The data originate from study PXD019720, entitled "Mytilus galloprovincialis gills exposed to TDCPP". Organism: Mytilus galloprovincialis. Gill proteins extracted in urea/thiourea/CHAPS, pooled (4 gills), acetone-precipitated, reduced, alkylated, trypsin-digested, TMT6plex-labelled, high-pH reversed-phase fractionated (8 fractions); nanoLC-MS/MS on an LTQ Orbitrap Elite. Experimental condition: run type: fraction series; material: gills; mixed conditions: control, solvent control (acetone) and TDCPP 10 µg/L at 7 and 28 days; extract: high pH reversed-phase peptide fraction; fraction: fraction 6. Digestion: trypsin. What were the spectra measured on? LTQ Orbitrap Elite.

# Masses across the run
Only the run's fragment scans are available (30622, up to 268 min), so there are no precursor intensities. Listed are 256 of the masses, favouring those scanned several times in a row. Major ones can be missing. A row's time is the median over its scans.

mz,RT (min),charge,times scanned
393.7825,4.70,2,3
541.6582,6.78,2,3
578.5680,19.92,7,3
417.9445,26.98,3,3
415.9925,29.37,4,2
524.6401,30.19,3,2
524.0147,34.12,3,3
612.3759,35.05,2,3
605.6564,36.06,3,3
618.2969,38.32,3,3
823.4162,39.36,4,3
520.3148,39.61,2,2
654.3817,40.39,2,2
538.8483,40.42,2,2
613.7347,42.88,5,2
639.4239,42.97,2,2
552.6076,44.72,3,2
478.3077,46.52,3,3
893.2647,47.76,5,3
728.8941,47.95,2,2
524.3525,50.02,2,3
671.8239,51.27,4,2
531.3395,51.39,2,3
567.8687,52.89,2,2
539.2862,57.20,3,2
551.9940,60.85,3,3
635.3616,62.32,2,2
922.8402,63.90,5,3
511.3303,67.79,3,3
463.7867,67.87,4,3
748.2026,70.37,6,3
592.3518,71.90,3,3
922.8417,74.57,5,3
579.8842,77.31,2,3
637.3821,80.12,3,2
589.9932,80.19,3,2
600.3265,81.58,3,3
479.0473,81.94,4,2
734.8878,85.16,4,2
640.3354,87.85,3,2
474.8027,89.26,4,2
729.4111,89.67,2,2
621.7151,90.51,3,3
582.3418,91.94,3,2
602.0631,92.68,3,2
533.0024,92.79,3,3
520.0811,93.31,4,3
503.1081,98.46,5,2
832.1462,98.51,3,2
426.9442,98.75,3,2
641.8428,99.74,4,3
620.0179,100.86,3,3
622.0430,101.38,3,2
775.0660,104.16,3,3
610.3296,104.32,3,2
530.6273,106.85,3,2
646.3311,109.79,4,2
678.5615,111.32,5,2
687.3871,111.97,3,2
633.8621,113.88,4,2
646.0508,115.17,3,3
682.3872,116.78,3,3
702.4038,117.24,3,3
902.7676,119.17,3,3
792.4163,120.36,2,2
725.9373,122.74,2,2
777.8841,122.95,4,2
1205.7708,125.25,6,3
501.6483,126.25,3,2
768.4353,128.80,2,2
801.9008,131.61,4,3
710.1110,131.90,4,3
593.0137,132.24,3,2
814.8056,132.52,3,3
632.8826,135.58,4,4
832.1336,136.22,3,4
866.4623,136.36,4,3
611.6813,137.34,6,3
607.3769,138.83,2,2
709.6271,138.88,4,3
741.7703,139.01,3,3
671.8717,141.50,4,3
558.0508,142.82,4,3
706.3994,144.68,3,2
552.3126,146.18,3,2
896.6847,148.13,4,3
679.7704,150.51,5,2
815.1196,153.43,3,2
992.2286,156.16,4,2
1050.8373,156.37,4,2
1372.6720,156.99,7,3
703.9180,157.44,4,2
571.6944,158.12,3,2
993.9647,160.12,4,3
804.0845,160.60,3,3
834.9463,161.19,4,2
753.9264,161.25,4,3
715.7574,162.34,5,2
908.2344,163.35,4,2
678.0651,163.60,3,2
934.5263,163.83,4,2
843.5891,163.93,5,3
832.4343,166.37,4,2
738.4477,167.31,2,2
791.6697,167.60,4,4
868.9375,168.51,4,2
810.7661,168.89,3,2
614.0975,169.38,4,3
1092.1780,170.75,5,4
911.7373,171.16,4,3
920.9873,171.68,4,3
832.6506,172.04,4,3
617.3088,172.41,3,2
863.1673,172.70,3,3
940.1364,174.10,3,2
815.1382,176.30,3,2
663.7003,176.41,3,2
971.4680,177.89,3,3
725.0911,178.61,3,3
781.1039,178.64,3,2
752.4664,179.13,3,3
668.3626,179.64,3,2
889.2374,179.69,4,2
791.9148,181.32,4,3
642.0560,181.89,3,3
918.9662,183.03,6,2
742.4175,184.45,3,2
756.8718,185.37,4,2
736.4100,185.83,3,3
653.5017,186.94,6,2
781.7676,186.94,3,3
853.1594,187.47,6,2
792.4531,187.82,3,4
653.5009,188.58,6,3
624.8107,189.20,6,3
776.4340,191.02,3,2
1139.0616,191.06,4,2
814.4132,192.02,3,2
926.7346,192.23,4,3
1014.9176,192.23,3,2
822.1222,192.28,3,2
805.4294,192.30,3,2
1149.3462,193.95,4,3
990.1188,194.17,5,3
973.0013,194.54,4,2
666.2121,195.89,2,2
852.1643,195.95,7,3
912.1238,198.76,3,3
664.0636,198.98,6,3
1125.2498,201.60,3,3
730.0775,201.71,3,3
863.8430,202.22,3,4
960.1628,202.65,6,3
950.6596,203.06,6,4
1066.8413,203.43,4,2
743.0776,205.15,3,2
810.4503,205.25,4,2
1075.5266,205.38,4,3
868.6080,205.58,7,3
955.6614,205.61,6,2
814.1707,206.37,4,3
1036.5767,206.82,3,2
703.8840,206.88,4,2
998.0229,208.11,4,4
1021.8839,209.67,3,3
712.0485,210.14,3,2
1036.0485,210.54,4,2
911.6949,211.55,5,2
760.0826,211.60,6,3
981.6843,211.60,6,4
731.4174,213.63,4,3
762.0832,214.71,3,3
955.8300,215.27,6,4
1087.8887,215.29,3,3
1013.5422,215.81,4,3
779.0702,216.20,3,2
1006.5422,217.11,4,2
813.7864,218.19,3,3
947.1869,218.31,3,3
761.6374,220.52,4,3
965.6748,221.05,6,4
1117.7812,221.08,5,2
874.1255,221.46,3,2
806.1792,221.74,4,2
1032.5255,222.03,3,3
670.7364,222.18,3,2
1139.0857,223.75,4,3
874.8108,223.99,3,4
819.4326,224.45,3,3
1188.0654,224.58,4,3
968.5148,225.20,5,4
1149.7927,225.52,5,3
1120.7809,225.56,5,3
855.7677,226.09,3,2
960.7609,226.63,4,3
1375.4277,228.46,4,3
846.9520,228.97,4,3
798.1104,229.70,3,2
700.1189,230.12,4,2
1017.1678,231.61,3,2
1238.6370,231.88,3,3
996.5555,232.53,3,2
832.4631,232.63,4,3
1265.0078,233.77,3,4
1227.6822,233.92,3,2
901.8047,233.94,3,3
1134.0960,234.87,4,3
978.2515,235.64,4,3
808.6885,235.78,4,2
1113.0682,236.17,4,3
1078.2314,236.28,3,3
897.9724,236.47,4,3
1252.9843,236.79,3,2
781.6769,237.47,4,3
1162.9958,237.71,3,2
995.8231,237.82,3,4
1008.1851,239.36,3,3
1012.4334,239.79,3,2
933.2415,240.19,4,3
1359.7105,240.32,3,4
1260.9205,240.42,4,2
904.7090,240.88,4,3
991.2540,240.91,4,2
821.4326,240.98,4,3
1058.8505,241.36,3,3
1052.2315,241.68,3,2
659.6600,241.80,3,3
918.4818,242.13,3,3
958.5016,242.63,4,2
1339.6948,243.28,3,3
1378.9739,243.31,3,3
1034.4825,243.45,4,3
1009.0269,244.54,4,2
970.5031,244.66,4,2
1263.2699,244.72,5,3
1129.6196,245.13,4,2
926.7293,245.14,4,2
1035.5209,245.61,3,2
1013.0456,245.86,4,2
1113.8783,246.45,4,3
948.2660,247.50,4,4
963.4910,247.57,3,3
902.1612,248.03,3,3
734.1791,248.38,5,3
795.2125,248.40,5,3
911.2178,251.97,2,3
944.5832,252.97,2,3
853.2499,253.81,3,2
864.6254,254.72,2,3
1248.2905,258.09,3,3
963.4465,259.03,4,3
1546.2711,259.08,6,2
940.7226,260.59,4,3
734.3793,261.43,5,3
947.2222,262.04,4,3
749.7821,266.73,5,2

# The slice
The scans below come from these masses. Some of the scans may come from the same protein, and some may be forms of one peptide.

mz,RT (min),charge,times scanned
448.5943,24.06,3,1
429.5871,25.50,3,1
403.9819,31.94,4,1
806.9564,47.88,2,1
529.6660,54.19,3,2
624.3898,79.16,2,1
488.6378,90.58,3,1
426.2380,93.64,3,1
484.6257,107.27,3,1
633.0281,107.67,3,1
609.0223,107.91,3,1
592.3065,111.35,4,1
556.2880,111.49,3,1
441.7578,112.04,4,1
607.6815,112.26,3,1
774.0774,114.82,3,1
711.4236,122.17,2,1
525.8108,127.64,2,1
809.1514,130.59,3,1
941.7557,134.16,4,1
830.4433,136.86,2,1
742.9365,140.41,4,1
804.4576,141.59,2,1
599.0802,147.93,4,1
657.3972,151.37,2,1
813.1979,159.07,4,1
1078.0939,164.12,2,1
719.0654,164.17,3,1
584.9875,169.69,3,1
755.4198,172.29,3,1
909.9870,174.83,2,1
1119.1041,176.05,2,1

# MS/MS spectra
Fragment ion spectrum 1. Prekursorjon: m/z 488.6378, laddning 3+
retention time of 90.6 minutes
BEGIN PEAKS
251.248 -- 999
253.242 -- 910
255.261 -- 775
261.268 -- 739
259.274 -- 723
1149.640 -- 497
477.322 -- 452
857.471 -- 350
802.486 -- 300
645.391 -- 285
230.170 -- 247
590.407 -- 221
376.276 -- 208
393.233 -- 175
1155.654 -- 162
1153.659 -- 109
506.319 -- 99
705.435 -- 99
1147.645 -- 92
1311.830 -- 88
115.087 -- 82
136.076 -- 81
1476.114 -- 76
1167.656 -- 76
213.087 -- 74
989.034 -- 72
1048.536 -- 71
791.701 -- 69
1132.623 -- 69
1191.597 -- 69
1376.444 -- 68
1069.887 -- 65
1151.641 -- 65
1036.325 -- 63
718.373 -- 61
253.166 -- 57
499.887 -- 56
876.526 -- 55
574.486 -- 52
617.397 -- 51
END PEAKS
Plausible peptides:
  [TMT6plex]-YLRPDITK[TMT6plex] (confidence 99%)
Source protein: TEPP protein (MGAL_10B057165, A0A8B6EWV8)
Ions assigned: 376.276 y1+ +K[TMT6plex] | 477.322 y2+ +T | 590.407 y3+ +I | 705.435 y4+ +D | 802.486 y5+ +P | 393.233 b1+ +[TMT6plex]-Y | 506.319 b2+ +L | 645.391 b3-NH3+ | 857.471 b5-NH3+ | 136.076 imm Y | 230.170 whole tag

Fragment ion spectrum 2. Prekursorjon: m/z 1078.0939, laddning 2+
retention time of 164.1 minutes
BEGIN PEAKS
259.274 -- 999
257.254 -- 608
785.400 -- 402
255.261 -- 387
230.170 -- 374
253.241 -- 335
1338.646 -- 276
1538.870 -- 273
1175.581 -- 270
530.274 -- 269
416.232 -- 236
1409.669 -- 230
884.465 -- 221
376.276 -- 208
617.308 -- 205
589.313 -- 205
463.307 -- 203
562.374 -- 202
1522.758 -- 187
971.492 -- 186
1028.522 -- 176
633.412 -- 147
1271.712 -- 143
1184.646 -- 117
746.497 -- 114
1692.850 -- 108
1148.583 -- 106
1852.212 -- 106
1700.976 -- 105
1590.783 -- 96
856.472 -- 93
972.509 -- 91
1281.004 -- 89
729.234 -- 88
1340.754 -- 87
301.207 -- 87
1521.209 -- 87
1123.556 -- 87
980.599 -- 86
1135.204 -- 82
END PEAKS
Plausible peptides:
  [TMT6plex]-ADNSPAVSGFYAIAVSK[TMT6plex] (confidence 99%)
Source protein: Uncharacterized protein (MGAL_10B068679, A0A8B6CG35)
Ions assigned: 376.276 y1+ +K[TMT6plex] | 463.307 y2+ +S | 562.374 y3+ +V | 633.412 y4+ +A | 746.497 y5+ +I | 980.599 y7+ +YA | 1271.712 y10+ +SGF | 1538.870 y13+ +PAV | 301.207 b1+ +[TMT6plex]-A | 416.232 b2+ +D | 530.274 b3+ +N | 617.308 b4+ +S | 785.400 b6+ +PA | 884.465 b7+ +V | 971.492 b8+ +S | 1028.522 b9+ +G | 1175.581 b10+ +F | 1338.646 b11+ +Y | 1409.669 b12+ +A | 1522.758 b13+ +I | 1692.850 b15+ +AV | 589.313 a4+ | 856.472 a7+ | 230.170 whole tag

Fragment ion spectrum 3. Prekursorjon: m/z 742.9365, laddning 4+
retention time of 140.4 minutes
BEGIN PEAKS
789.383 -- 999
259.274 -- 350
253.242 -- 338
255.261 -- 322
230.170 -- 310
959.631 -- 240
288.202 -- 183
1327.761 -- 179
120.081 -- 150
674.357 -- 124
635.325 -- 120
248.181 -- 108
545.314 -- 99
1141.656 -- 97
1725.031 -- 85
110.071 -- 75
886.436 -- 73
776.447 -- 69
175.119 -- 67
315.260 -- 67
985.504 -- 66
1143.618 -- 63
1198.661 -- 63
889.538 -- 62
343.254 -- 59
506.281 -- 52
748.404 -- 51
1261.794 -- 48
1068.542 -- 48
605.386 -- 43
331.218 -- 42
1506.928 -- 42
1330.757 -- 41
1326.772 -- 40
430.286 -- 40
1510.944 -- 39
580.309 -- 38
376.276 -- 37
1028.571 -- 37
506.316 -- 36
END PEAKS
Plausible peptides:
  [TMT6plex]-TVDEDPVTFAFVTK[TMT6plex]PEK[TMT6plex]K[TMT6plex] as its M+1 isotope (confidence 99%)
Source protein: Dynein heavy chain, axonemal (MGAL_10B021049, A0A8B6GFB5)
Ions assigned: 376.276 y1+ +K[TMT6plex] | 959.631 y4+ +PEK[TMT6plex] | 331.218 b1+ +[TMT6plex]-T | 430.286 b2+ +V | 545.314 b3+ +D | 674.357 b4+ +E | 789.383 b5+ +D | 886.436 b6+ +P | 985.504 b7+ +V | 1068.542 b8-H2O+ | 120.081 imm F | 230.170 whole tag

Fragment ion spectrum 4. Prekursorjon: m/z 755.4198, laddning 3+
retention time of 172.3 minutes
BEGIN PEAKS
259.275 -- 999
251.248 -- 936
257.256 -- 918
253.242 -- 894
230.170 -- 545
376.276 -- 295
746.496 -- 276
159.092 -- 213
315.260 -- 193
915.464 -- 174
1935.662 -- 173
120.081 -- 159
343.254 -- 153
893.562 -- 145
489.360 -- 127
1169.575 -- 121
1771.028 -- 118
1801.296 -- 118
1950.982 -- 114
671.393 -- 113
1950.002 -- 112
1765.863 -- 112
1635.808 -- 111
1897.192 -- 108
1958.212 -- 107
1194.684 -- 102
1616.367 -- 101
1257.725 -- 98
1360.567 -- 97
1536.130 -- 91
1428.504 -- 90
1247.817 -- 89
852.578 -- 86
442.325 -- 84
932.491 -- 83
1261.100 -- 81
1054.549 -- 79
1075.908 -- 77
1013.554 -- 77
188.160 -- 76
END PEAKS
Plausible peptides:
  [TMT6plex]-LVNDEDRNWFGSLIK[TMT6plex] (confidence 99%)
Source protein: Dynein heavy chain, axonemal (MGAL_10B021049, A0A8B6GFB5)
Ions assigned: 376.276 y1+ +K[TMT6plex] | 489.360 y2+ +I | 746.496 y5+ +GSL | 893.562 y6+ +F | 343.254 b1+ +[TMT6plex]-L | 442.325 b2+ +V | 671.393 b4+ +ND | 915.464 b6+ +ED | 315.260 a1+ | 120.081 imm F | 159.092 imm W | 230.170 whole tag

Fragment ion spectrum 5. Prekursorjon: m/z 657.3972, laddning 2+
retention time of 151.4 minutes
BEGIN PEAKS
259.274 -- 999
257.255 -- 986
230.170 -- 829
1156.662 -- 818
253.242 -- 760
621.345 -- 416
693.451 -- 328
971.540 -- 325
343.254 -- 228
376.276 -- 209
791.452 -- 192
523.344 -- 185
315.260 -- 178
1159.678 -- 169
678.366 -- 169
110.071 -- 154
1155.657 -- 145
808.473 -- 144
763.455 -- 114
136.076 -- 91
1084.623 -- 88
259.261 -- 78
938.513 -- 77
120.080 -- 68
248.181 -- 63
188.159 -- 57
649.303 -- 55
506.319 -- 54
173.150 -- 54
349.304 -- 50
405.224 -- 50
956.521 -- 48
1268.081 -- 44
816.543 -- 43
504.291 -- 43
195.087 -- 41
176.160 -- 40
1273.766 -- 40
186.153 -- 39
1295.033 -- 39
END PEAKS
Plausible peptides:
  [TMT6plex]-LYDGLFK[TMT6plex] (confidence 99%)
Source protein: DNA damage-binding protein 1 (MGAL_10B061442, A0A8B6G855)
Ions assigned: 376.276 y1+ +K[TMT6plex] | 523.344 y2+ +F | 693.451 y4+ +GL | 808.473 y5+ +D | 971.540 y6+ +Y | 343.254 b1+ +[TMT6plex]-L | 506.319 b2+ +Y | 621.345 b3+ +D | 678.366 b4+ +G | 791.452 b5+ +L | 938.513 b6+ +F | 315.260 a1+ | 763.455 a5+ | 120.080 imm F | 136.076 imm Y | 230.170 whole tag

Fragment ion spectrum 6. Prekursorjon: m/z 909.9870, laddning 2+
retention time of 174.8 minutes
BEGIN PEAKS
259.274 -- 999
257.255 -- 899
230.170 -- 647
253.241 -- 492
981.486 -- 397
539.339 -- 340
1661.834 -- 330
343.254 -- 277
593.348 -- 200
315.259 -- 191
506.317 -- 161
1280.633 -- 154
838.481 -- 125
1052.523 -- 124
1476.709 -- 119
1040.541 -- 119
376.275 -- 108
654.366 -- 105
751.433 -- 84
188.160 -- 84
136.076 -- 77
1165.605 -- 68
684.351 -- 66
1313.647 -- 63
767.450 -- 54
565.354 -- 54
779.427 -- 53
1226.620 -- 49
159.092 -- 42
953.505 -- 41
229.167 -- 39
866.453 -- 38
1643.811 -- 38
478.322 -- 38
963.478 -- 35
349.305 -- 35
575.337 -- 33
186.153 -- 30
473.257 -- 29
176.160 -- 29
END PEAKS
Plausible peptides:
  [TMT6plex]-LYSWSDALDYK[TMT6plex] (confidence 99%)
Source protein: Uncharacterized protein (MGAL_10B068679, A0A8B6CG35)
Ions assigned: 376.275 y1+ +K[TMT6plex] | 539.339 y2+ +Y | 654.366 y3+ +D | 767.450 y4+ +L | 838.481 y5+ +A | 953.505 y6+ +D | 1040.541 y7+ +S | 1226.620 y8+ +W | 1313.647 y9+ +S | 1476.709 y10+ +Y | 343.254 b1+ +[TMT6plex]-L | 506.317 b2+ +Y | 593.348 b3+ +S | 779.427 b4+ +W | 866.453 b5+ +S | 981.486 b6+ +D | 1052.523 b7+ +A | 1165.605 b8+ +L | 1280.633 b9+ +D | 575.337 b3-H2O+ | 963.478 b6-H2O+ | 315.259 a1+ | 478.322 a2+ | 565.354 a3+ | 751.433 a4+ | 136.076 imm Y | 159.092 imm W | 230.170 whole tag

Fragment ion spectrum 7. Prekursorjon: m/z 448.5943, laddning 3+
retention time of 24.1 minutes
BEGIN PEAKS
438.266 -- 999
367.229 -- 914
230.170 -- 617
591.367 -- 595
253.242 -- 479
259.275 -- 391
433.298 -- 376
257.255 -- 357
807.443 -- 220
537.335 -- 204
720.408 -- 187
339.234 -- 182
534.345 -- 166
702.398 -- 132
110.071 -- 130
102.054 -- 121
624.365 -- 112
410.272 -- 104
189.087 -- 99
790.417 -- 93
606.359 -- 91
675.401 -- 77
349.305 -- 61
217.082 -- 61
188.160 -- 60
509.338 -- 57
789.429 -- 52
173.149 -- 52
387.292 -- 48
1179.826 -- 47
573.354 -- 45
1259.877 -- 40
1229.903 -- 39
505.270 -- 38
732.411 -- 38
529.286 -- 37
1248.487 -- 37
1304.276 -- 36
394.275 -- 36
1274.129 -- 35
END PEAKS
Plausible peptides: no peptide assigned

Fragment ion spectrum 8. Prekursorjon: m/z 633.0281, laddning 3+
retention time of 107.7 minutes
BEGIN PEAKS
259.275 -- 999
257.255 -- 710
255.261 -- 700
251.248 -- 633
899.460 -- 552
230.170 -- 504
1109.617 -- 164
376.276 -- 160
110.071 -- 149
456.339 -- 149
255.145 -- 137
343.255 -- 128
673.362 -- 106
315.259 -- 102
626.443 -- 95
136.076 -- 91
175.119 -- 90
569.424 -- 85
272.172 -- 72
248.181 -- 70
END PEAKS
Plausible peptides:
  [TMT6plex]-ILLGTDRPELSNSPR (confidence 99%)
Source protein: C-Jun-amino-terminal kinase-interacting protein 4 (MGAL_10B091529, A0A8B6HCI1)
Ions assigned: 175.119 y1+ +R | 272.172 y2+ +P | 673.362 y6+ | 899.460 y8+ +PE | 343.255 b1+ +[TMT6plex]-I | 456.339 b2+ +L | 569.424 b3+ +L | 626.443 b4+ +G | 255.145 y2-NH3+ | 315.259 a1+ | 230.170 whole tag

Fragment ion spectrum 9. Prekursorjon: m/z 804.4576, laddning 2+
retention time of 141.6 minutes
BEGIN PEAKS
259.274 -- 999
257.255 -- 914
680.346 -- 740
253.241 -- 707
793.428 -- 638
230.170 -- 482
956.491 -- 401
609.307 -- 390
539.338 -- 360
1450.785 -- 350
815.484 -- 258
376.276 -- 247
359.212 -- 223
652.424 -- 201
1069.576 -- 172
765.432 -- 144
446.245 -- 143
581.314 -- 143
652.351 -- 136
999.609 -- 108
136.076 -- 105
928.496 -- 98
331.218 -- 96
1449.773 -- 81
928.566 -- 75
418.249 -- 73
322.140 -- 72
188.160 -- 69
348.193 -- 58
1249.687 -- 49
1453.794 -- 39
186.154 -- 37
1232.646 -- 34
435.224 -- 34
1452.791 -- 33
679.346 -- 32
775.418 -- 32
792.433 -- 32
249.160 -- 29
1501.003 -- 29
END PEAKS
Plausible peptides:
  [TMT6plex]-ESYAIYIYK[TMT6plex] (confidence 99%)
Source protein: Histone H2B (H2B, Q6WV89)
Ions assigned: 376.276 y1+ +K[TMT6plex] | 539.338 y2+ +Y | 652.424 y3+ +I | 815.484 y4+ +Y | 928.566 y5+ +I | 999.609 y6+ +A | 359.212 b1+ +[TMT6plex]-E | 446.245 b2+ +S | 609.307 b3+ +Y | 680.346 b4+ +A | 793.428 b5+ +I | 956.491 b6+ +Y | 1069.576 b7+ +I | 1232.646 b8+ +Y | 775.418 b5-H2O+ | 331.218 a1+ | 418.249 a2+ | 581.314 a3+ | 652.351 a4+ | 765.432 a5+ | 928.496 a6+ | 322.140 internal SYA | 348.193 internal YAI | 435.224 internal SYAI | 136.076 imm Y | 230.170 whole tag

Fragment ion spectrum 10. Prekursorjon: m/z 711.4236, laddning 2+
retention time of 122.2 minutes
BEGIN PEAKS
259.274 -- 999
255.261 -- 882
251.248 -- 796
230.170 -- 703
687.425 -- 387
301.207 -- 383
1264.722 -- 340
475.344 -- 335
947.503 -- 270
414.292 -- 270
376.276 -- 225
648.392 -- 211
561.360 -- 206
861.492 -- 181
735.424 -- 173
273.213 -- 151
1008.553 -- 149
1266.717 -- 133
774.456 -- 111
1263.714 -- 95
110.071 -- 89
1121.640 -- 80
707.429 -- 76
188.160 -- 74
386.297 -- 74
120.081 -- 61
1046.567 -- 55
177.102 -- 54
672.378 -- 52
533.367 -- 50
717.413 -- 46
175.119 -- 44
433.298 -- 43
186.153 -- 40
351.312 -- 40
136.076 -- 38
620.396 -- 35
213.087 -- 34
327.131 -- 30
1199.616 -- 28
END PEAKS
Plausible peptides:
  [TMT6plex]-ALFSSPDVK[TMT6plex] (confidence 99%)
Source protein: DRBM domain-containing protein (MGAL_10B036641, A0A8B6D977)
Ions assigned: 376.276 y1+ +K[TMT6plex] | 475.344 y2+ +V | 687.425 y4+ +PD | 774.456 y5+ +S | 861.492 y6+ +S | 1008.553 y7+ +F | 1121.640 y8+ +L | 301.207 b1+ +[TMT6plex]-A | 414.292 b2+ +L | 561.360 b3+ +F | 648.392 b4+ +S | 735.424 b5+ +S | 947.503 b7+ +PD | 1046.567 b8+ +V | 717.413 b5-H2O+ | 273.213 a1+ | 386.297 a2+ | 533.367 a3+ | 620.396 a4+ | 707.429 a5+ | 213.087 internal PD | 120.081 imm F | 230.170 whole tag

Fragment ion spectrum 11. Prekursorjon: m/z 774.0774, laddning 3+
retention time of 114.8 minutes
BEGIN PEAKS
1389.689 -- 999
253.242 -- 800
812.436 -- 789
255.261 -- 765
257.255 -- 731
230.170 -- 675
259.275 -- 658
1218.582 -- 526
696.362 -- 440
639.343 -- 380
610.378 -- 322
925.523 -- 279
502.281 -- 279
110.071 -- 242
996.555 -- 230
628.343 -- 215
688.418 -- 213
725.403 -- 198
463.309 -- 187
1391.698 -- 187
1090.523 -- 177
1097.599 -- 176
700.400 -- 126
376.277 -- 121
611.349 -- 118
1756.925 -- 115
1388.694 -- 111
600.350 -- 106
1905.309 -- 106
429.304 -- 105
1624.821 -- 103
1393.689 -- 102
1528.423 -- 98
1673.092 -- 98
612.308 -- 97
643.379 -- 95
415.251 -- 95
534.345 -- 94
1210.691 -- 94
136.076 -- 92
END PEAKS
Plausible peptides:
  [TMT6plex]-GQSHGPSTEITAISDFSK[TMT6plex] (confidence 99%)
Source protein: Dynein heavy chain, axonemal (MGAL_10B021049, A0A8B6GFB5)
Ions assigned: 376.277 y1+ +K[TMT6plex] | 463.309 y2+ +S | 610.378 y3+ +F | 725.403 y4+ +D | 812.436 y5+ +S | 925.523 y6+ +I | 996.555 y7+ +A | 1097.599 y8+ +T | 1210.691 y9+ +I | 415.251 b2+ +[TMT6plex]-GQ | 502.281 b3+ +S | 639.343 b4+ +H | 696.362 b5+ +G | 612.308 b10++ | 611.349 a4+ | 110.071 imm H | 230.170 whole tag

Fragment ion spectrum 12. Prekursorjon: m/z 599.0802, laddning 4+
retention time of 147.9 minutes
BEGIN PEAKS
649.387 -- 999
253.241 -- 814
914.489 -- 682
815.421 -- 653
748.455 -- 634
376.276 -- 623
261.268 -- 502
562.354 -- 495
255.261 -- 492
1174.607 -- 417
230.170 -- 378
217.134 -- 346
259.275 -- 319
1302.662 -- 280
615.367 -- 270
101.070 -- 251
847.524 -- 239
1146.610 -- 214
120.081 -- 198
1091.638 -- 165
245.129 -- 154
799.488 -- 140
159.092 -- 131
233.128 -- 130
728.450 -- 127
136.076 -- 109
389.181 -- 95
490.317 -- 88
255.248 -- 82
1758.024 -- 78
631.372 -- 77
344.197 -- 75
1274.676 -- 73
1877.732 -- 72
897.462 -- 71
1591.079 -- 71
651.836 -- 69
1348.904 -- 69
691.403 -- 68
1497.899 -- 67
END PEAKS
Plausible peptides:
  [TMT6plex]-RGQEDVPYQPFVVSWK[TMT6plex] (confidence 99%)
Source protein: Secreted protein (MGAL_10B009658, A0A8B6EPU2)
Ions assigned: 376.276 y1+ +K[TMT6plex] | 562.354 y2+ +W | 649.387 y3+ +S | 748.455 y4+ +V | 847.524 y5+ +V | 1091.638 y7+ +PF | 815.421 b5+ | 914.489 b6+ +V | 1174.607 b8+ +PY | 1302.662 b9+ +Q | 651.836 b9++ | 631.372 y3-H2O+ | 897.462 b6-NH3+ | 1146.610 a8+ | 1274.676 a9+ | 217.134 internal PF-CO | 245.129 internal PF | 344.197 internal PFV | 389.181 internal PYQ | 101.070 imm Q | 120.081 imm F | 136.076 imm Y | 159.092 imm W | 230.170 whole tag

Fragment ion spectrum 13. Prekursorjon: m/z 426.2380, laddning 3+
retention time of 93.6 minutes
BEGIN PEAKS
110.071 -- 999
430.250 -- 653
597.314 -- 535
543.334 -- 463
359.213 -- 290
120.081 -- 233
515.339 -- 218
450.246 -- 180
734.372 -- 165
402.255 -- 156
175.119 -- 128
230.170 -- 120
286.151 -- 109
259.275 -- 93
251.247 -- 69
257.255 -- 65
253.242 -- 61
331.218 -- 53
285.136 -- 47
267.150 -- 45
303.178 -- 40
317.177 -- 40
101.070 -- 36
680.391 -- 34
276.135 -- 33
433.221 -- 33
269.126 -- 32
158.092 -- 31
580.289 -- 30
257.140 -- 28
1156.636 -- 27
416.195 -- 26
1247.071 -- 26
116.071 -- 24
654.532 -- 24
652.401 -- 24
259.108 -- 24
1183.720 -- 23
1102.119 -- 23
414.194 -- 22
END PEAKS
Plausible peptides:
  [TMT6plex]-EAIHFFQR (confidence 99%)
Source protein: Intraflagellar transport protein 140 (MGAL_10B061894, A0A8B6CC91)
Ions assigned: 175.119 y1+ +R | 303.178 y2+ +Q | 450.246 y3+ +F | 597.314 y4+ +F | 734.372 y5+ +H | 359.213 b1+ +[TMT6plex]-E | 430.250 b2+ +A | 543.334 b3+ +I | 680.391 b4+ +H | 158.092 y1-NH3+ | 286.151 y2-NH3+ | 433.221 y3-NH3+ | 580.289 y4-NH3+ | 331.218 a1+ | 402.255 a2+ | 515.339 a3+ | 652.401 a4+ | 257.140 internal HF-CO | 276.135 internal FQ | 285.136 internal HF | 101.070 imm Q | 110.071 imm H | 120.081 imm F | 230.170 whole tag

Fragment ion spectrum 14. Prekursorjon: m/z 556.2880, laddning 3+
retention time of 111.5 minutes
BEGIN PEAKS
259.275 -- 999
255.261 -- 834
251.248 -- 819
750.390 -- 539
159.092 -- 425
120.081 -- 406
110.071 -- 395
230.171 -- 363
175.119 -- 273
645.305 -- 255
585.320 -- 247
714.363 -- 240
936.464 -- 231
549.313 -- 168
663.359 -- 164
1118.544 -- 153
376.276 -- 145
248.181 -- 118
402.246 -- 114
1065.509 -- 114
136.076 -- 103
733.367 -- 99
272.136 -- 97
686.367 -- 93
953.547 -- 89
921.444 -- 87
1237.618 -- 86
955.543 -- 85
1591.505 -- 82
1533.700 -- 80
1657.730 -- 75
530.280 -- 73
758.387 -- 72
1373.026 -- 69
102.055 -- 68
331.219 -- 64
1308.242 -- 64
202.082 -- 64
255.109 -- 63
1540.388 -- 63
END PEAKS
Plausible peptides:
  [TMT6plex]-TRDEWSNFLNR (confidence 99%)
Source protein: TEPP protein (MGAL_10B057165, A0A8B6EWV8)
Ions assigned: 175.119 y1+ +R | 402.246 y3+ +LN | 549.313 y4+ +F | 663.359 y5+ +N | 750.390 y6+ +S | 936.464 y7+ +W | 1065.509 y8+ +E | 331.219 b1+ +[TMT6plex]-T | 1118.544 b7+ | 272.136 y2-NH3+ | 733.367 y6-NH3+ | 585.320 b3-NH3+ | 714.363 b4-NH3+ | 102.055 imm E | 120.081 imm F | 159.092 imm W | 230.171 whole tag

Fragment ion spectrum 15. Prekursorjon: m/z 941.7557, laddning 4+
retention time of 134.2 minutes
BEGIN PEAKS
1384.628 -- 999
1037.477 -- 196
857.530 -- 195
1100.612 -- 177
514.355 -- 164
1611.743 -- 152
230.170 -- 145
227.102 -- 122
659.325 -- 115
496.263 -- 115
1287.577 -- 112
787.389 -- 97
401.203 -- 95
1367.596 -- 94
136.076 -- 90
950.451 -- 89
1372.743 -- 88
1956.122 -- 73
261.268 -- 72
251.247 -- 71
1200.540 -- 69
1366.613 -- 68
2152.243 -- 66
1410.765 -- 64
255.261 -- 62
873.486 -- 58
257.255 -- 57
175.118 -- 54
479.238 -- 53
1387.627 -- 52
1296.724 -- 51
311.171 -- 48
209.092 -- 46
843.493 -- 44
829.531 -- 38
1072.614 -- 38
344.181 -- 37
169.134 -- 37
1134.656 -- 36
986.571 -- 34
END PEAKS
Plausible peptides:
  [Acetyl]-TTVGVK[TMT6plex]PTTTDK[TMT6plex]INPVNIPSYSYQYPSHR (confidence 99%)
Source protein: TEPP protein (MGAL_10B057165, A0A8B6EWV8)
Ions assigned: 175.118 y1+ +R | 496.263 y4+ +PSH | 659.325 y5+ +Y | 787.389 y6+ +Q | 950.451 y7+ +Y | 1037.477 y8+ +S | 1200.540 y9+ +Y | 1287.577 y10+ +S | 1384.628 y11+ +P | 1611.743 y13+ +NI | 344.181 b3+ +[Acetyl]-TTV | 401.203 b4+ +G | 857.530 b6+ +VK[TMT6plex] | 1372.743 b11+ | 479.238 y4-NH3+ | 1366.613 y11-H2O+ | 1367.596 y11-NH3+ | 227.102 b2-H2O+ | 829.531 a6+ | 311.171 internal NPV | 514.355 internal GVK[TMT6plex] | 873.486 internal PTTTDK[TMT6plex] | 136.076 imm Y | 230.170 whole tag

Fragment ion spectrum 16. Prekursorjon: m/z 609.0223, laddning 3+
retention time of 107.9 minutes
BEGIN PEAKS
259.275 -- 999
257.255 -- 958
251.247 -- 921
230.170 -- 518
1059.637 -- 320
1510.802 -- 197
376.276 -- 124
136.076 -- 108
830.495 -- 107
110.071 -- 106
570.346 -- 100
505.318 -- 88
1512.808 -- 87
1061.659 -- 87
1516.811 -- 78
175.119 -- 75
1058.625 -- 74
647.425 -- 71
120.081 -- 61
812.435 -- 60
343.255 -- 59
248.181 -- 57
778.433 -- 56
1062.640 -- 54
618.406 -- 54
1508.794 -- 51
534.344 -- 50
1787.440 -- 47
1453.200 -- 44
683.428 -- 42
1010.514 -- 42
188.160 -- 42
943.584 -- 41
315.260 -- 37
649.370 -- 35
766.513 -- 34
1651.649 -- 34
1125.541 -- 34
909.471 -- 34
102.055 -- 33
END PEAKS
Plausible peptides:
  [TMT6plex]-LK[TMT6plex]DTMC[Carbamidomethyl]LEK[TMT6plex] (confidence 90%)
Source protein: Transporter (MGAL_10B050450, A0A8B6EU58)
Ions assigned: 376.276 y1+ +K[TMT6plex] | 505.318 y2+ +E | 618.406 y3+ +L | 778.433 y4+ +C[Carbamidomethyl] | 909.471 y5+ +M | 1010.514 y6+ +T | 1125.541 y7+ +D | 343.255 b1+ +[TMT6plex]-L | 315.260 a1+ | 102.055 imm E | 230.170 whole tag

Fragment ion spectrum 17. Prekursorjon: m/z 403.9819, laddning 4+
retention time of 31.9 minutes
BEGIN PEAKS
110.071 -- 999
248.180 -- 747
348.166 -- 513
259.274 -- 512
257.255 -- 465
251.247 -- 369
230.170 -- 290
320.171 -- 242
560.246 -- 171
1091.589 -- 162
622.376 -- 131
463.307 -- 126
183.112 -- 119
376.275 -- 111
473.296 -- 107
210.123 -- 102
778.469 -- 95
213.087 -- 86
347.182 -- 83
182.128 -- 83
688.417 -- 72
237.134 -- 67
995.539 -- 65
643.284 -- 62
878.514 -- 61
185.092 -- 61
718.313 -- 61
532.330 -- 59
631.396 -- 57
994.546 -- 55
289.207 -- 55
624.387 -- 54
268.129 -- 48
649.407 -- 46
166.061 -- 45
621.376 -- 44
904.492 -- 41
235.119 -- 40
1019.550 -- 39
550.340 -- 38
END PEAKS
Plausible peptides:
  [TMT6plex]-QVHPDTGVSSK[TMT6plex] (confidence 99%)
Source protein: Histone H2B (H2B, Q6WV89)
Ions assigned: 376.275 y1+ +K[TMT6plex] | 463.307 y2+ +S | 550.340 y3+ +S | 649.407 y4+ +V | 1019.550 y8+ | 532.330 y3-H2O+ | 631.396 y4-H2O+ | 688.417 y5-H2O+ | 904.492 y7-H2O+ | 110.071 imm H | 230.170 whole tag

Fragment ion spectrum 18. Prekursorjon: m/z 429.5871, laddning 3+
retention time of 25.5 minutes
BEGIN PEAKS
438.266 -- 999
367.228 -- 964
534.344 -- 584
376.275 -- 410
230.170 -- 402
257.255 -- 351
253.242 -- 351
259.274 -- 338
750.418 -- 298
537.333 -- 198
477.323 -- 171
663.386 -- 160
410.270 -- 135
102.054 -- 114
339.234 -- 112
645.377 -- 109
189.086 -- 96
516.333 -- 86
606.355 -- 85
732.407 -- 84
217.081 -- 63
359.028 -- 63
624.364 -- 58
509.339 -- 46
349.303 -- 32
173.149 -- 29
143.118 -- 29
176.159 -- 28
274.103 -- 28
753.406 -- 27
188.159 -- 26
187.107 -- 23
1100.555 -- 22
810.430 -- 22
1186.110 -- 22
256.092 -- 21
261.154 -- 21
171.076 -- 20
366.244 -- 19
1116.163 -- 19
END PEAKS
Plausible peptides:
  [TMT6plex]-HAVSEGTK[TMT6plex] (confidence 99%)
Source protein: Histone H2B (H2B, Q6WV89)
Ions assigned: 376.275 y1+ +K[TMT6plex] | 477.323 y2+ +T | 534.344 y3+ +G | 663.386 y4+ +E | 750.418 y5+ +S | 367.228 b1+ +[TMT6plex]-H | 438.266 b2+ +A | 537.333 b3+ +V | 624.364 b4+ +S | 753.406 b5+ +E | 810.430 b6+ +G | 516.333 y3-H2O+ | 645.377 y4-H2O+ | 732.407 y5-H2O+ | 606.355 b4-H2O+ | 339.234 a1+ | 410.270 a2+ | 509.339 a3+ | 187.107 internal VS | 189.086 internal SE-CO | 217.081 internal SE | 256.092 internal SEG-H2O | 274.103 internal SEG | 102.054 imm E | 230.170 whole tag

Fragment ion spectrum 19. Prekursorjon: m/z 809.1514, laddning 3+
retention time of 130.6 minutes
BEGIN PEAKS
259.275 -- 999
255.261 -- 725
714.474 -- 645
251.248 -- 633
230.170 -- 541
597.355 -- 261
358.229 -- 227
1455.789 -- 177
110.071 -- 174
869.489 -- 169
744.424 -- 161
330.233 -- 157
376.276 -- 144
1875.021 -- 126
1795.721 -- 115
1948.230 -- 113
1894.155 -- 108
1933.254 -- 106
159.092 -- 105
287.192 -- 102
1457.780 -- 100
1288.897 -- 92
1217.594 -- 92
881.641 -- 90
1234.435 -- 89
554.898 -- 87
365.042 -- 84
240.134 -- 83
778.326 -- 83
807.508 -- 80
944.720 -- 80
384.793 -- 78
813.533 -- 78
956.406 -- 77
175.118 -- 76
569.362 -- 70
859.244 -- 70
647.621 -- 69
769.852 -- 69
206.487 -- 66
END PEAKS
Plausible peptides:
  [TMT6plex]-GAPAAFPVAEK[TMT6plex]DVPLQK[TMT6plex] (confidence 90%)
Source protein: GDP-fucose protein O-fucosyltransferase 1 (MGAL_10B009096, A0A8B6CVY9)
Ions assigned: 376.276 y1+ +K[TMT6plex] | 714.474 y4+ +PLQ | 813.533 y5+ +V | 287.192 b1+ +[TMT6plex]-G | 358.229 b2+ +A | 597.355 b5+ +PAA | 744.424 b6+ +F | 330.233 a2+ | 569.362 a5+ | 240.134 internal APA | 869.489 internal PVAEK[TMT6plex]D | 230.170 whole tag

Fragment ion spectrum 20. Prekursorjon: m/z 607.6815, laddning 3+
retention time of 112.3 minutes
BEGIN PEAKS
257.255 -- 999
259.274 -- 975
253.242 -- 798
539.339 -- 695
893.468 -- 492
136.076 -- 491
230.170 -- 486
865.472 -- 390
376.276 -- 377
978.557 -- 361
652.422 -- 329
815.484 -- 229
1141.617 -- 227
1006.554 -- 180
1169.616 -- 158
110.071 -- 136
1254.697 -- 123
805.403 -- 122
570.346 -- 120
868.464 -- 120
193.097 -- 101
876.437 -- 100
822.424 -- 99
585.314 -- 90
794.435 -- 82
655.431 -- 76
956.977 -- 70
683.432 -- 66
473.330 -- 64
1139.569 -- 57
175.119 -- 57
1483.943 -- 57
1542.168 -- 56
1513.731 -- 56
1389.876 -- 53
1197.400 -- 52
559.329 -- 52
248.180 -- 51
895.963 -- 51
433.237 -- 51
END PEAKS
Compared with scan 9, the neutral mass is about 213.12 Da heavier. Shared peaks include scan 9's y1+, y2+, y3+ and y4+. Moved by the same mass: scan 9's b3+ to 822.424 (b4+ here), b4+ to 893.468 (b5+ here), b5+ to 1006.554 (b6+ here), b6+ to 1169.616 (b7+ here).
Plausible peptides:
  [TMT6plex]-RE[Carbamidomethyl]SYAIYIYK[TMT6plex] (confidence 70%)
Source protein: Histone H2B (H2B, Q6WV89), if the peptide is right
Ions assigned: 376.276 y1+ +K[TMT6plex] | 539.339 y2+ +Y | 652.422 y3+ +I | 815.484 y4+ +Y | 822.424 b4+ | 893.468 b5+ +A | 1006.554 b6+ +I | 1169.616 b7+ +Y | 585.314 b7++ | 805.403 b4-NH3+ | 876.437 b5-NH3+ | 794.435 a4+ | 865.472 a5+ | 978.557 a6+ | 1141.617 a7+ | 136.076 imm Y | 230.170 whole tag

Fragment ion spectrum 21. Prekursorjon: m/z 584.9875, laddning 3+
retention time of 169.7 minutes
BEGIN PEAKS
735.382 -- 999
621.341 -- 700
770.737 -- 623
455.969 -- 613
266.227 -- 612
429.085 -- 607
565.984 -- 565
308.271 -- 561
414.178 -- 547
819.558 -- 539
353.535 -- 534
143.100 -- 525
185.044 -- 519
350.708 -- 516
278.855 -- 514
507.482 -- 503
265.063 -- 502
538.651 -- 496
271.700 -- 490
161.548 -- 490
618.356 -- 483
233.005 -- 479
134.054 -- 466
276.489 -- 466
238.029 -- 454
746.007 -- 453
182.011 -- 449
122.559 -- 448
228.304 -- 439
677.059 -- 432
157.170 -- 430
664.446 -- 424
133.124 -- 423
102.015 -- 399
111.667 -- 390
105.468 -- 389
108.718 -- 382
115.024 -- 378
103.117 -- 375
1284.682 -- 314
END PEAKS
Plausible peptides:
  [TMT6plex]-YLDNLTWSSVVAR (confidence 90%)
Source protein: Histone deacetylase 11 (MGAL_10B059954, A0A8B6DMI9)
Ions assigned: 618.356 y6+ | 621.341 b3+ +[TMT6plex]-YLD | 735.382 b4+ +N

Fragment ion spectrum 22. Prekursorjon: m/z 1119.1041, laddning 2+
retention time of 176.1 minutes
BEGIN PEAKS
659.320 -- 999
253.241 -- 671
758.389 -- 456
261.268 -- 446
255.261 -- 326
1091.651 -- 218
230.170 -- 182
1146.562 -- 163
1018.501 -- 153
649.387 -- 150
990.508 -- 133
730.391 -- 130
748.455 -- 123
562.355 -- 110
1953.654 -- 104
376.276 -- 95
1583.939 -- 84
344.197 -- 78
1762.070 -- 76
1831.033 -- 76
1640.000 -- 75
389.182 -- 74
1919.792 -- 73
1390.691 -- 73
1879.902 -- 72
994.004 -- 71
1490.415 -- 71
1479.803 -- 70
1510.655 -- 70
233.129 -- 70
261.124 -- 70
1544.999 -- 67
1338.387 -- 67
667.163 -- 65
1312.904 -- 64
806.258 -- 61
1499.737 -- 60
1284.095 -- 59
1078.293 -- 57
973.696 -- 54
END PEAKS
Compared with scan 12, this peptide measures about 156.10 Da lighter. Shared peaks include scan 12's y1+, y2+, y3+, y4+ and y7+. Moved by the same mass: scan 12's b5+ to 659.320 (b4+ here), b6+ to 758.389 (b5+ here), b8+ to 1018.501 (b7+ here), b9+ to 1146.562 (b8+ here).
Plausible peptides:
  [TMT6plex]-GQEDVPYQPFVVSWK[TMT6plex] (confidence 99%)
Source protein: Secreted protein (MGAL_10B009658, A0A8B6EPU2)
Ions assigned: 376.276 y1+ +K[TMT6plex] | 562.355 y2+ +W | 649.387 y3+ +S | 748.455 y4+ +V | 1091.651 y7+ +PFV | 659.320 b4+ | 758.389 b5+ +V | 1018.501 b7+ +PY | 1146.562 b8+ +Q | 1390.691 b10+ +PF | 730.391 a5+ | 990.508 a7+ | 233.129 internal PY-CO | 261.124 internal PY | 344.197 internal PFV | 389.182 internal PYQ | 230.170 whole tag

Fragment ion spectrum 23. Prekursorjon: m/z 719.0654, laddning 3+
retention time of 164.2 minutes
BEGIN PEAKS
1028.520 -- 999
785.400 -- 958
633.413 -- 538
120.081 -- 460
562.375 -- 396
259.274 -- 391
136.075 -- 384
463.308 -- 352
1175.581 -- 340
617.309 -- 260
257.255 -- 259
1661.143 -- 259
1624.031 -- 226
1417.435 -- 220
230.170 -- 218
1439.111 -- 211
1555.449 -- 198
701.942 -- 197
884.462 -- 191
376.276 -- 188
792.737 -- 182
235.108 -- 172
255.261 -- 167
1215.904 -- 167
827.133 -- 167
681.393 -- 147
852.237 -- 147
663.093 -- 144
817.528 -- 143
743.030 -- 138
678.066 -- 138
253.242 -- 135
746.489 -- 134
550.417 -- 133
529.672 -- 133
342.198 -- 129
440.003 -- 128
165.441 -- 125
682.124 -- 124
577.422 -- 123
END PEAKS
The same neutral mass as scan 2, at another charge and at about the same time. Recurring here: scan 2's b7+, b9+, b10+, y1+, y2+, y3+, y4+ and y5+.
Plausible peptides:
  [TMT6plex]-ADNSPAVSGFYAIAVSK[TMT6plex] (confidence 99%)
Source protein: Uncharacterized protein (MGAL_10B068679, A0A8B6CG35)
Ions assigned: 376.276 y1+ +K[TMT6plex] | 463.308 y2+ +S | 562.375 y3+ +V | 633.413 y4+ +A | 746.489 y5+ +I | 817.528 y6+ +A | 617.309 b4+ | 785.400 b6+ +PA | 884.462 b7+ +V | 1028.520 b9+ +SG | 1175.581 b10+ +F | 235.108 internal YA | 120.081 imm F | 136.075 imm Y | 230.170 whole tag

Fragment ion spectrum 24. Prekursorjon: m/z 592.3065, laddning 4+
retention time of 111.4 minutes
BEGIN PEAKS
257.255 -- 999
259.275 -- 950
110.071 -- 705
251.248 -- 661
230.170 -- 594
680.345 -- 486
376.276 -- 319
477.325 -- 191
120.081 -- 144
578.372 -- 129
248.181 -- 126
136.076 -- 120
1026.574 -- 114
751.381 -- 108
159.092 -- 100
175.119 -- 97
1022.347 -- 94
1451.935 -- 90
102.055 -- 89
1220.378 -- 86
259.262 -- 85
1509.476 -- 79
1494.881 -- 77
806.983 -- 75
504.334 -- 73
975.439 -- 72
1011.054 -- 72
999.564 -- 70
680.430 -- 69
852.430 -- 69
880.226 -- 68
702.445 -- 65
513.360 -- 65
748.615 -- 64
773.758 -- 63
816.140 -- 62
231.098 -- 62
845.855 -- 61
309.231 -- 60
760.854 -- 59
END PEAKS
Plausible peptides:
  [TMT6plex]-FSTDATTEFHLGDHTTK[TMT6plex] (confidence 90%)
Source protein: Collagen, type VI, alpha (MGAL_10B046108, A0A8B6EL31)
Ions assigned: 376.276 y1+ +K[TMT6plex] | 477.325 y2+ +T | 578.372 y3+ +T | 680.345 b4+ | 751.381 b5+ +A | 852.430 b6+ +T | 102.055 imm E | 110.071 imm H | 120.081 imm F | 230.170 whole tag

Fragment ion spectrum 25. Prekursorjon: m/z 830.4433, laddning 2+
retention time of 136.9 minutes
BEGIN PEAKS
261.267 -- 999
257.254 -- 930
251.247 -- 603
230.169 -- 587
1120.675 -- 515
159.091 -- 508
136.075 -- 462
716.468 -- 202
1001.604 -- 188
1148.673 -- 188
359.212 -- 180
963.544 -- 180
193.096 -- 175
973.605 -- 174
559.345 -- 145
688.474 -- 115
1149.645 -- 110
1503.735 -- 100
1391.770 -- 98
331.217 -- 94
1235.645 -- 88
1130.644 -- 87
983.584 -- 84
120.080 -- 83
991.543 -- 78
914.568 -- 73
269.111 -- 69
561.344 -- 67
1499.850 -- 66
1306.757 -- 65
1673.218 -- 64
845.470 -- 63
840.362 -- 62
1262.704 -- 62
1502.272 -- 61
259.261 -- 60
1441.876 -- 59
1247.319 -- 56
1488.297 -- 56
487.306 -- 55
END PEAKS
Plausible peptides:
  [TMT6plex]-EK[TMT6plex]PTSFWGYS (confidence 99%)
Source protein: GDP-fucose protein O-fucosyltransferase 1 (MGAL_10B009096, A0A8B6CVY9)
Ions assigned: 269.111 y2+ +YS | 359.212 b1+ +[TMT6plex]-E | 716.468 b2+ +K[TMT6plex] | 914.568 b4+ +PT | 1001.604 b5+ +S | 1148.673 b6+ +F | 1391.770 b8+ +WG | 983.584 b5-H2O+ | 1130.644 b6-H2O+ | 331.217 a1+ | 688.474 a2+ | 973.605 a5+ | 1120.675 a6+ | 120.080 imm F | 136.075 imm Y | 159.091 imm W | 230.169 whole tag

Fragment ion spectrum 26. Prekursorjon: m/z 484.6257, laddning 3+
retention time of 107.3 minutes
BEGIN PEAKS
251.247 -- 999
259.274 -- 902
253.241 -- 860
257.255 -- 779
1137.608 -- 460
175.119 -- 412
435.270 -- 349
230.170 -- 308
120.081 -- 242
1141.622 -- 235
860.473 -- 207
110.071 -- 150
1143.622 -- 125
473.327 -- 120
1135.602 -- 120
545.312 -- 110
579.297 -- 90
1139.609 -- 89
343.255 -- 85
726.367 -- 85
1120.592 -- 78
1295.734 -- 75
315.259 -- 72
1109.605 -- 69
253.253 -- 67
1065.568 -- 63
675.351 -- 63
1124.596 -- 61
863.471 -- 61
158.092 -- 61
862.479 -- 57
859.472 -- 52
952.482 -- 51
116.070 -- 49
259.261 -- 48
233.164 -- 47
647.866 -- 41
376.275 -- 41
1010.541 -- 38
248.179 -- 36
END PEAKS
Plausible peptides:
  [TMT6plex]-LSDK[TMT6plex]DFLR (confidence 95%)
Source protein: a variant or close relative of Dynein heavy chain, axonemal (MGAL_10B021049, A0A8B6GFB5)
Ions assigned: 175.119 y1+ +R | 435.270 y3+ +FL | 1109.605 y7+ | 343.255 b1+ +[TMT6plex]-L | 545.312 b3+ +SD | 158.092 y1-NH3+ | 315.259 a1+ | 120.081 imm F | 230.170 whole tag

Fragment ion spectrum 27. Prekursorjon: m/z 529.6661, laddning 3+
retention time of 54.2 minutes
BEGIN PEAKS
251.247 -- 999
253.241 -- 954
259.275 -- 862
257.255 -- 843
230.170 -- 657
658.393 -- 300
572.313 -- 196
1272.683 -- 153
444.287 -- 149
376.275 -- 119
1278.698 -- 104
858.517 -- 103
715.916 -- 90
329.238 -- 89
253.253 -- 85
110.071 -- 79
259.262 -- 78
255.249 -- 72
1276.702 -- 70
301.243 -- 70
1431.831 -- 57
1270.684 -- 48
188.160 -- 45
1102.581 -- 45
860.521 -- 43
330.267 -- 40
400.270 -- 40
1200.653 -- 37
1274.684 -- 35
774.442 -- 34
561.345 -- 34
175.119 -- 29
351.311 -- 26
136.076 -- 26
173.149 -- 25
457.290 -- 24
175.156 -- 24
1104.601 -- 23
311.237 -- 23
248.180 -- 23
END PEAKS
Plausible peptides:
  [TMT6plex]-VAGDK[TMT6plex]PGQK[TMT6plex] (confidence 90%)
Source protein: Dynein heavy chain, axonemal (MGAL_10B021049, A0A8B6GFB5)
Ions assigned: 376.275 y1+ +K[TMT6plex] | 561.345 y3+ +GQ | 658.393 y4+ +P | 329.238 b1+ +[TMT6plex]-V | 400.270 b2+ +A | 457.290 b3+ +G | 572.313 b4+ +D | 301.243 a1+

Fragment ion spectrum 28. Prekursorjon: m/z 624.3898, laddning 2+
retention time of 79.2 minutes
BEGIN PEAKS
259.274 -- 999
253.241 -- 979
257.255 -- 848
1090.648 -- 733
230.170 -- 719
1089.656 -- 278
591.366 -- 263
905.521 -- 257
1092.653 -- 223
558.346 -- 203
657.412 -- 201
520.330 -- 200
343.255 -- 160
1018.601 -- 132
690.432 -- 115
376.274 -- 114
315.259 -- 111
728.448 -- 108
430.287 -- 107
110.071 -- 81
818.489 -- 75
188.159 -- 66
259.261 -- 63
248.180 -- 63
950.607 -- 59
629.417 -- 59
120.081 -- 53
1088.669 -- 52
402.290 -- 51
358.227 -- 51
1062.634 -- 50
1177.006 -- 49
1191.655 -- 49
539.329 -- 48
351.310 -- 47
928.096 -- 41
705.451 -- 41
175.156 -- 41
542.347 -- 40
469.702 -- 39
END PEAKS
Plausible peptides:
  [TMT6plex]-LSQVAGSK[TMT6plex] (confidence 99%)
Source protein: Mitochondria-eating protein (MGAL_10B029601, A0A8B6GJI5)
Ions assigned: 376.274 y1+ +K[TMT6plex] | 520.330 y3+ +GS | 591.366 y4+ +A | 690.432 y5+ +V | 818.489 y6+ +Q | 905.521 y7+ +S | 343.255 b1+ +[TMT6plex]-L | 430.287 b2+ +S | 558.346 b3+ +Q | 657.412 b4+ +V | 728.448 b5+ +A | 315.259 a1+ | 402.290 a2+ | 629.417 a4+ | 230.170 whole tag

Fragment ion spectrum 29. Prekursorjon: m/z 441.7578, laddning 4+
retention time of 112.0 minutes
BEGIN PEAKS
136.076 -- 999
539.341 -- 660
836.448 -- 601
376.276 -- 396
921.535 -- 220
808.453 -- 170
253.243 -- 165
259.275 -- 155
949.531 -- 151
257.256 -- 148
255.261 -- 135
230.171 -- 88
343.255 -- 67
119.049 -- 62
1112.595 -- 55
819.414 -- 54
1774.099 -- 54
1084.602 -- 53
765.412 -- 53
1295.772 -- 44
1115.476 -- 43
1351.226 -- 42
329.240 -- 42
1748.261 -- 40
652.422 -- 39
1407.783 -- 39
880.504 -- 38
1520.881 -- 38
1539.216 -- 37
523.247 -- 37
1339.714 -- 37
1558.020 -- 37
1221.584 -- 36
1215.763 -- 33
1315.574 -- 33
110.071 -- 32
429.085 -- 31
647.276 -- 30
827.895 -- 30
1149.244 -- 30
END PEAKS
Relative to scan 9, the neutral mass is about 156.10 Da heavier. Shared peaks include scan 9's y1+, y2+ and y3+. Shifted by that mass: that scan's b3+ to 765.412 (b4+ here), b4+ to 836.448 (b5+ here), b5+ to 949.531 (b6+ here), b6+ to 1112.595 (b7+ here).
Plausible peptides:
  [TMT6plex]-RESYAIYIYK[TMT6plex] (confidence 99%)
Source protein: Histone H2B (H2B, Q6WV89)
Ions assigned: 376.276 y1+ +K[TMT6plex] | 539.341 y2+ +Y | 652.422 y3+ +I | 765.412 b4+ | 836.448 b5+ +A | 949.531 b6+ +I | 1112.595 b7+ +Y | 819.414 b5-NH3+ | 808.453 a5+ | 921.535 a6+ | 1084.602 a7+ | 136.076 imm Y | 230.171 whole tag

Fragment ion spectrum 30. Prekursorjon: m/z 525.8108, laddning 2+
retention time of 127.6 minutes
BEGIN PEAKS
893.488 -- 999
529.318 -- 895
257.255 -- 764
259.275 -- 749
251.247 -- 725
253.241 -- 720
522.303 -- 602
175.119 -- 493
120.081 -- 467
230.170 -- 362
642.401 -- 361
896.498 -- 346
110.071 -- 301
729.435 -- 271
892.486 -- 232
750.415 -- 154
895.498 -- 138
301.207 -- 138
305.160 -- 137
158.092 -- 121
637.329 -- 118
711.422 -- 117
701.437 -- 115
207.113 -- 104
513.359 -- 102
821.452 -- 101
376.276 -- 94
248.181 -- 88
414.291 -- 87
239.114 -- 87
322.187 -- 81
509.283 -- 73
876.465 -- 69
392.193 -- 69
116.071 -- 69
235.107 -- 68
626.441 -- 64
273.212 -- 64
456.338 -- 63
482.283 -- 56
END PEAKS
Plausible peptides:
  [TMT6plex]-ALDLSFR (confidence 98%)
Source protein: Intraflagellar transport protein 140 (MGAL_10B061894, A0A8B6CC91)
Ions assigned: 175.119 y1+ +R | 322.187 y2+ +F | 522.303 y4+ +LS | 637.329 y5+ +D | 750.415 y6+ +L | 301.207 b1+ +[TMT6plex]-A | 414.291 b2+ +L | 529.318 b3+ +D | 642.401 b4+ +L | 729.435 b5+ +S | 158.092 y1-NH3+ | 305.160 y2-NH3+ | 392.193 y3-NH3+ | 711.422 b5-H2O+ | 273.212 a1+ | 701.437 a5+ | 120.081 imm F | 230.170 whole tag

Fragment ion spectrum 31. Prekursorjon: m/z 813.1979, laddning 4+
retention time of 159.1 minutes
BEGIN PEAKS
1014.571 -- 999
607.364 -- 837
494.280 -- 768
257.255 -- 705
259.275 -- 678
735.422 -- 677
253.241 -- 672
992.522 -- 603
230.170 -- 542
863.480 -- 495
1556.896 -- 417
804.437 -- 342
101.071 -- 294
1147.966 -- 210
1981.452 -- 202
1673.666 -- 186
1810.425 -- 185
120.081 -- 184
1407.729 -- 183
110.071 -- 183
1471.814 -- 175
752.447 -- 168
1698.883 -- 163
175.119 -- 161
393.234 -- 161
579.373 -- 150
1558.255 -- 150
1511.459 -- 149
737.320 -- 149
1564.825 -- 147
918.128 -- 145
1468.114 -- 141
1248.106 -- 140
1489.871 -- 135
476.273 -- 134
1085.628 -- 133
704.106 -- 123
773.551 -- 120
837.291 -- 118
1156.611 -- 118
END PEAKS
Plausible peptides:
  [TMT6plex]-YTLQQEPTLDQFGQK[TMT6plex]PIPANIYAR (confidence 90%)
Source protein: TEPP protein (MGAL_10B057165, A0A8B6EWV8)
Ions assigned: 175.119 y1+ +R | 804.437 y7+ | 1014.571 y9+ +PI | 1556.896 y12+ +GQK[TMT6plex] | 393.234 b1+ +[TMT6plex]-Y | 494.280 b2+ +T | 607.364 b3+ +L | 735.422 b4+ +Q | 863.480 b5+ +Q | 992.522 b6+ +E | 476.273 b2-H2O+ | 579.373 a3+ | 101.071 imm Q | 120.081 imm F | 230.170 whole tag

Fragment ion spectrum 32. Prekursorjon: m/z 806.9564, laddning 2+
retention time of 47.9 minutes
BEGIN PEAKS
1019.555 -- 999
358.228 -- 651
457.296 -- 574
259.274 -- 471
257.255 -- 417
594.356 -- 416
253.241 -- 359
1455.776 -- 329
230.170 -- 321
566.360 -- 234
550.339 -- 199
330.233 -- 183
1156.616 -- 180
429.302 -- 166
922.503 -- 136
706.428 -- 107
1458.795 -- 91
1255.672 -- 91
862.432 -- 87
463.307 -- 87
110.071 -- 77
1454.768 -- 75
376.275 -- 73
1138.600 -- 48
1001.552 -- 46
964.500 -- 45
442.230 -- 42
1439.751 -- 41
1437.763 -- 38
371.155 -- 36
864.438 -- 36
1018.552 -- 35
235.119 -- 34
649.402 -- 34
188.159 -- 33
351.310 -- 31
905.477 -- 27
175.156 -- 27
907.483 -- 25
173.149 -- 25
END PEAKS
Same neutral mass as scan 17, at another charge, but 16 min later. The peaks in common include that scan's y1+, y2+, y3+, y4+ and y8+.
Plausible peptides:
  [TMT6plex]-QVHPDTGVSSK[TMT6plex] (confidence 99%)
Source protein: Histone H2B (H2B, Q6WV89)
Ions assigned: 376.275 y1+ +K[TMT6plex] | 463.307 y2+ +S | 550.339 y3+ +S | 649.402 y4+ +V | 706.428 y5+ +G | 922.503 y7+ +DT | 1019.555 y8+ +P | 1156.616 y9+ +H | 1255.672 y10+ +V | 358.228 b1+ +[TMT6plex]-Q | 457.296 b2+ +V | 594.356 b3+ +H | 907.483 b6+ +PDT | 964.500 b7+ +G | 905.477 y7-NH3+ | 1001.552 y8-H2O+ | 1138.600 y9-H2O+ | 330.233 a1+ | 429.302 a2+ | 566.360 a3+ | 235.119 internal HP | 371.155 internal PDTG | 110.071 imm H | 230.170 whole tag

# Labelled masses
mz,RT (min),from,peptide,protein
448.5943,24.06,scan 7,not assigned,-
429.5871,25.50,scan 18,[TMT6plex]-HAVSEGTK[TMT6plex],H2B
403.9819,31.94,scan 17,[TMT6plex]-QVHPDTGVSSK[TMT6plex],H2B
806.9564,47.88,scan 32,[TMT6plex]-QVHPDTGVSSK[TMT6plex],H2B
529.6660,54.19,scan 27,[TMT6plex]-VAGDK[TMT6plex]PGQK[TMT6plex],"Dynein heavy chain, axonemal (A0A8B6GFB5)"
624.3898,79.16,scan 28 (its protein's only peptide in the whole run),[TMT6plex]-LSQVAGSK[TMT6plex],Mitochondria-eating protein (A0A8B6GJI5) (rests on one peptide)
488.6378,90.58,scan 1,[TMT6plex]-YLRPDITK[TMT6plex],TEPP protein (A0A8B6EWV8)
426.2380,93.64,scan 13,[TMT6plex]-EAIHFFQR,Intraflagellar transport protein 140 (A0A8B6CC91)
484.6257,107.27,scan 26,[TMT6plex]-LSDK[TMT6plex]DFLR,"a variant or close relative of Dynein heavy chain, axonemal (A0A8B6GFB5)"
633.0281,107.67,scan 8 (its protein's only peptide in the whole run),[TMT6plex]-ILLGTDRPELSNSPR,C-Jun-amino-terminal kinase-interacting protein 4 (A0A8B6HCI1) (rests on one peptide)
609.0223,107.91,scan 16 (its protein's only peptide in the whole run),[TMT6plex]-LK[TMT6plex]DTMC[Carbamidomethyl]LEK[TMT6plex],Transporter (A0A8B6EU58) (rests on one peptide)
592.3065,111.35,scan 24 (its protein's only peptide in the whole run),[TMT6plex]-FSTDATTEFHLGDHTTK[TMT6plex],"Collagen, type VI, alpha (A0A8B6EL31) (rests on one peptide)"
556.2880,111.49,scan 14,[TMT6plex]-TRDEWSNFLNR,TEPP protein (A0A8B6EWV8)
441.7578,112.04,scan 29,[TMT6plex]-RESYAIYIYK[TMT6plex],H2B
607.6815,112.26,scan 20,[TMT6plex]-RE[Carbamidomethyl]SYAIYIYK[TMT6plex] (uncertain),"H2B, if the peptide is right"
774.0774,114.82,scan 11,[TMT6plex]-GQSHGPSTEITAISDFSK[TMT6plex],"Dynein heavy chain, axonemal (A0A8B6GFB5)"
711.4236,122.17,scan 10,[TMT6plex]-ALFSSPDVK[TMT6plex],DRBM domain-containing protein (A0A8B6D977)
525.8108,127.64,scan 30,[TMT6plex]-ALDLSFR,Intraflagellar transport protein 140 (A0A8B6CC91)
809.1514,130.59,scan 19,[TMT6plex]-GAPAAFPVAEK[TMT6plex]DVPLQK[TMT6plex],GDP-fucose protein O-fucosyltransferase 1 (A0A8B6CVY9)
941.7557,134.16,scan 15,[Acetyl]-TTVGVK[TMT6plex]PTTTDK[TMT6plex]INPVNIPSYSYQYPSHR,TEPP protein (A0A8B6EWV8)
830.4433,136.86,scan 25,[TMT6plex]-EK[TMT6plex]PTSFWGYS,GDP-fucose protein O-fucosyltransferase 1 (A0A8B6CVY9)
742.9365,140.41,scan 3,[TMT6plex]-TVDEDPVTFAFVTK[TMT6plex]PEK[TMT6plex]K[TMT6plex] as its M+1 isotope,"Dynein heavy chain, axonemal (A0A8B6GFB5)"
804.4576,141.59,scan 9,[TMT6plex]-ESYAIYIYK[TMT6plex],H2B
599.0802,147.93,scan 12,[TMT6plex]-RGQEDVPYQPFVVSWK[TMT6plex],Secreted protein (A0A8B6EPU2)
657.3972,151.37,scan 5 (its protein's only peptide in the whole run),[TMT6plex]-LYDGLFK[TMT6plex],DNA damage-binding protein 1 (A0A8B6G855) (rests on one peptide)
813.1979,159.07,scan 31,[TMT6plex]-YTLQQEPTLDQFGQK[TMT6plex]PIPANIYAR,TEPP protein (A0A8B6EWV8)
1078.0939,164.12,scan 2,[TMT6plex]-ADNSPAVSGFYAIAVSK[TMT6plex],Uncharacterized protein (A0A8B6CG35)
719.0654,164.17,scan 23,[TMT6plex]-ADNSPAVSGFYAIAVSK[TMT6plex],Uncharacterized protein (A0A8B6CG35)
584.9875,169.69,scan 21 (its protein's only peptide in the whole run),[TMT6plex]-YLDNLTWSSVVAR,Histone deacetylase 11 (A0A8B6DMI9) (rests on one peptide)
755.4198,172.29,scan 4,[TMT6plex]-LVNDEDRNWFGSLIK[TMT6plex],"Dynein heavy chain, axonemal (A0A8B6GFB5)"
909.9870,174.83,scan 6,[TMT6plex]-LYSWSDALDYK[TMT6plex],Uncharacterized protein (A0A8B6CG35)
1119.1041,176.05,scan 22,[TMT6plex]-GQEDVPYQPFVVSWK[TMT6plex],Secreted protein (A0A8B6EPU2)

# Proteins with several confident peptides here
- Scans 1, 14, 15 and 31: 4 peptides of TEPP protein (MGAL_10B057165, A0A8B6EWV8). These scans cover residues 2-30, 117-127, 154-161 and 165-188 of its 206 residues.
- Scans 2, 6 and 23: 2 peptides of Uncharacterized protein (MGAL_10B068679, A0A8B6CG35). These scans cover residues 36-52 and 127-137 of its 209 residues.
- Scans 3, 4, 11, 26 and 27: 5 peptides of Dynein heavy chain, axonemal (MGAL_10B021049, A0A8B6GFB5) or of its close relatives.
- Scans 9, 17, 18, 29 and 32: 4 peptides of Histone H2B (H2B, Q6WV89). These scans cover residues 33-42, 46-56 and 108-115 of its 124 residues. Scan 20 may belong here too.
- Scans 12 and 22: 2 peptides of Secreted protein (MGAL_10B009658, A0A8B6EPU2). These scans cover residues 93-108 of its 128 residues.
- Scans 13 and 30: 2 peptides of Intraflagellar transport protein 140 (MGAL_10B061894, A0A8B6CC91). These scans cover residues 92-99 and 161-167 of its 531 residues.
- Scans 19 and 25: 2 peptides of GDP-fucose protein O-fucosyltransferase 1 (MGAL_10B009096, A0A8B6CVY9). These scans cover residues 169-185 and 341-350 of its 350 residues.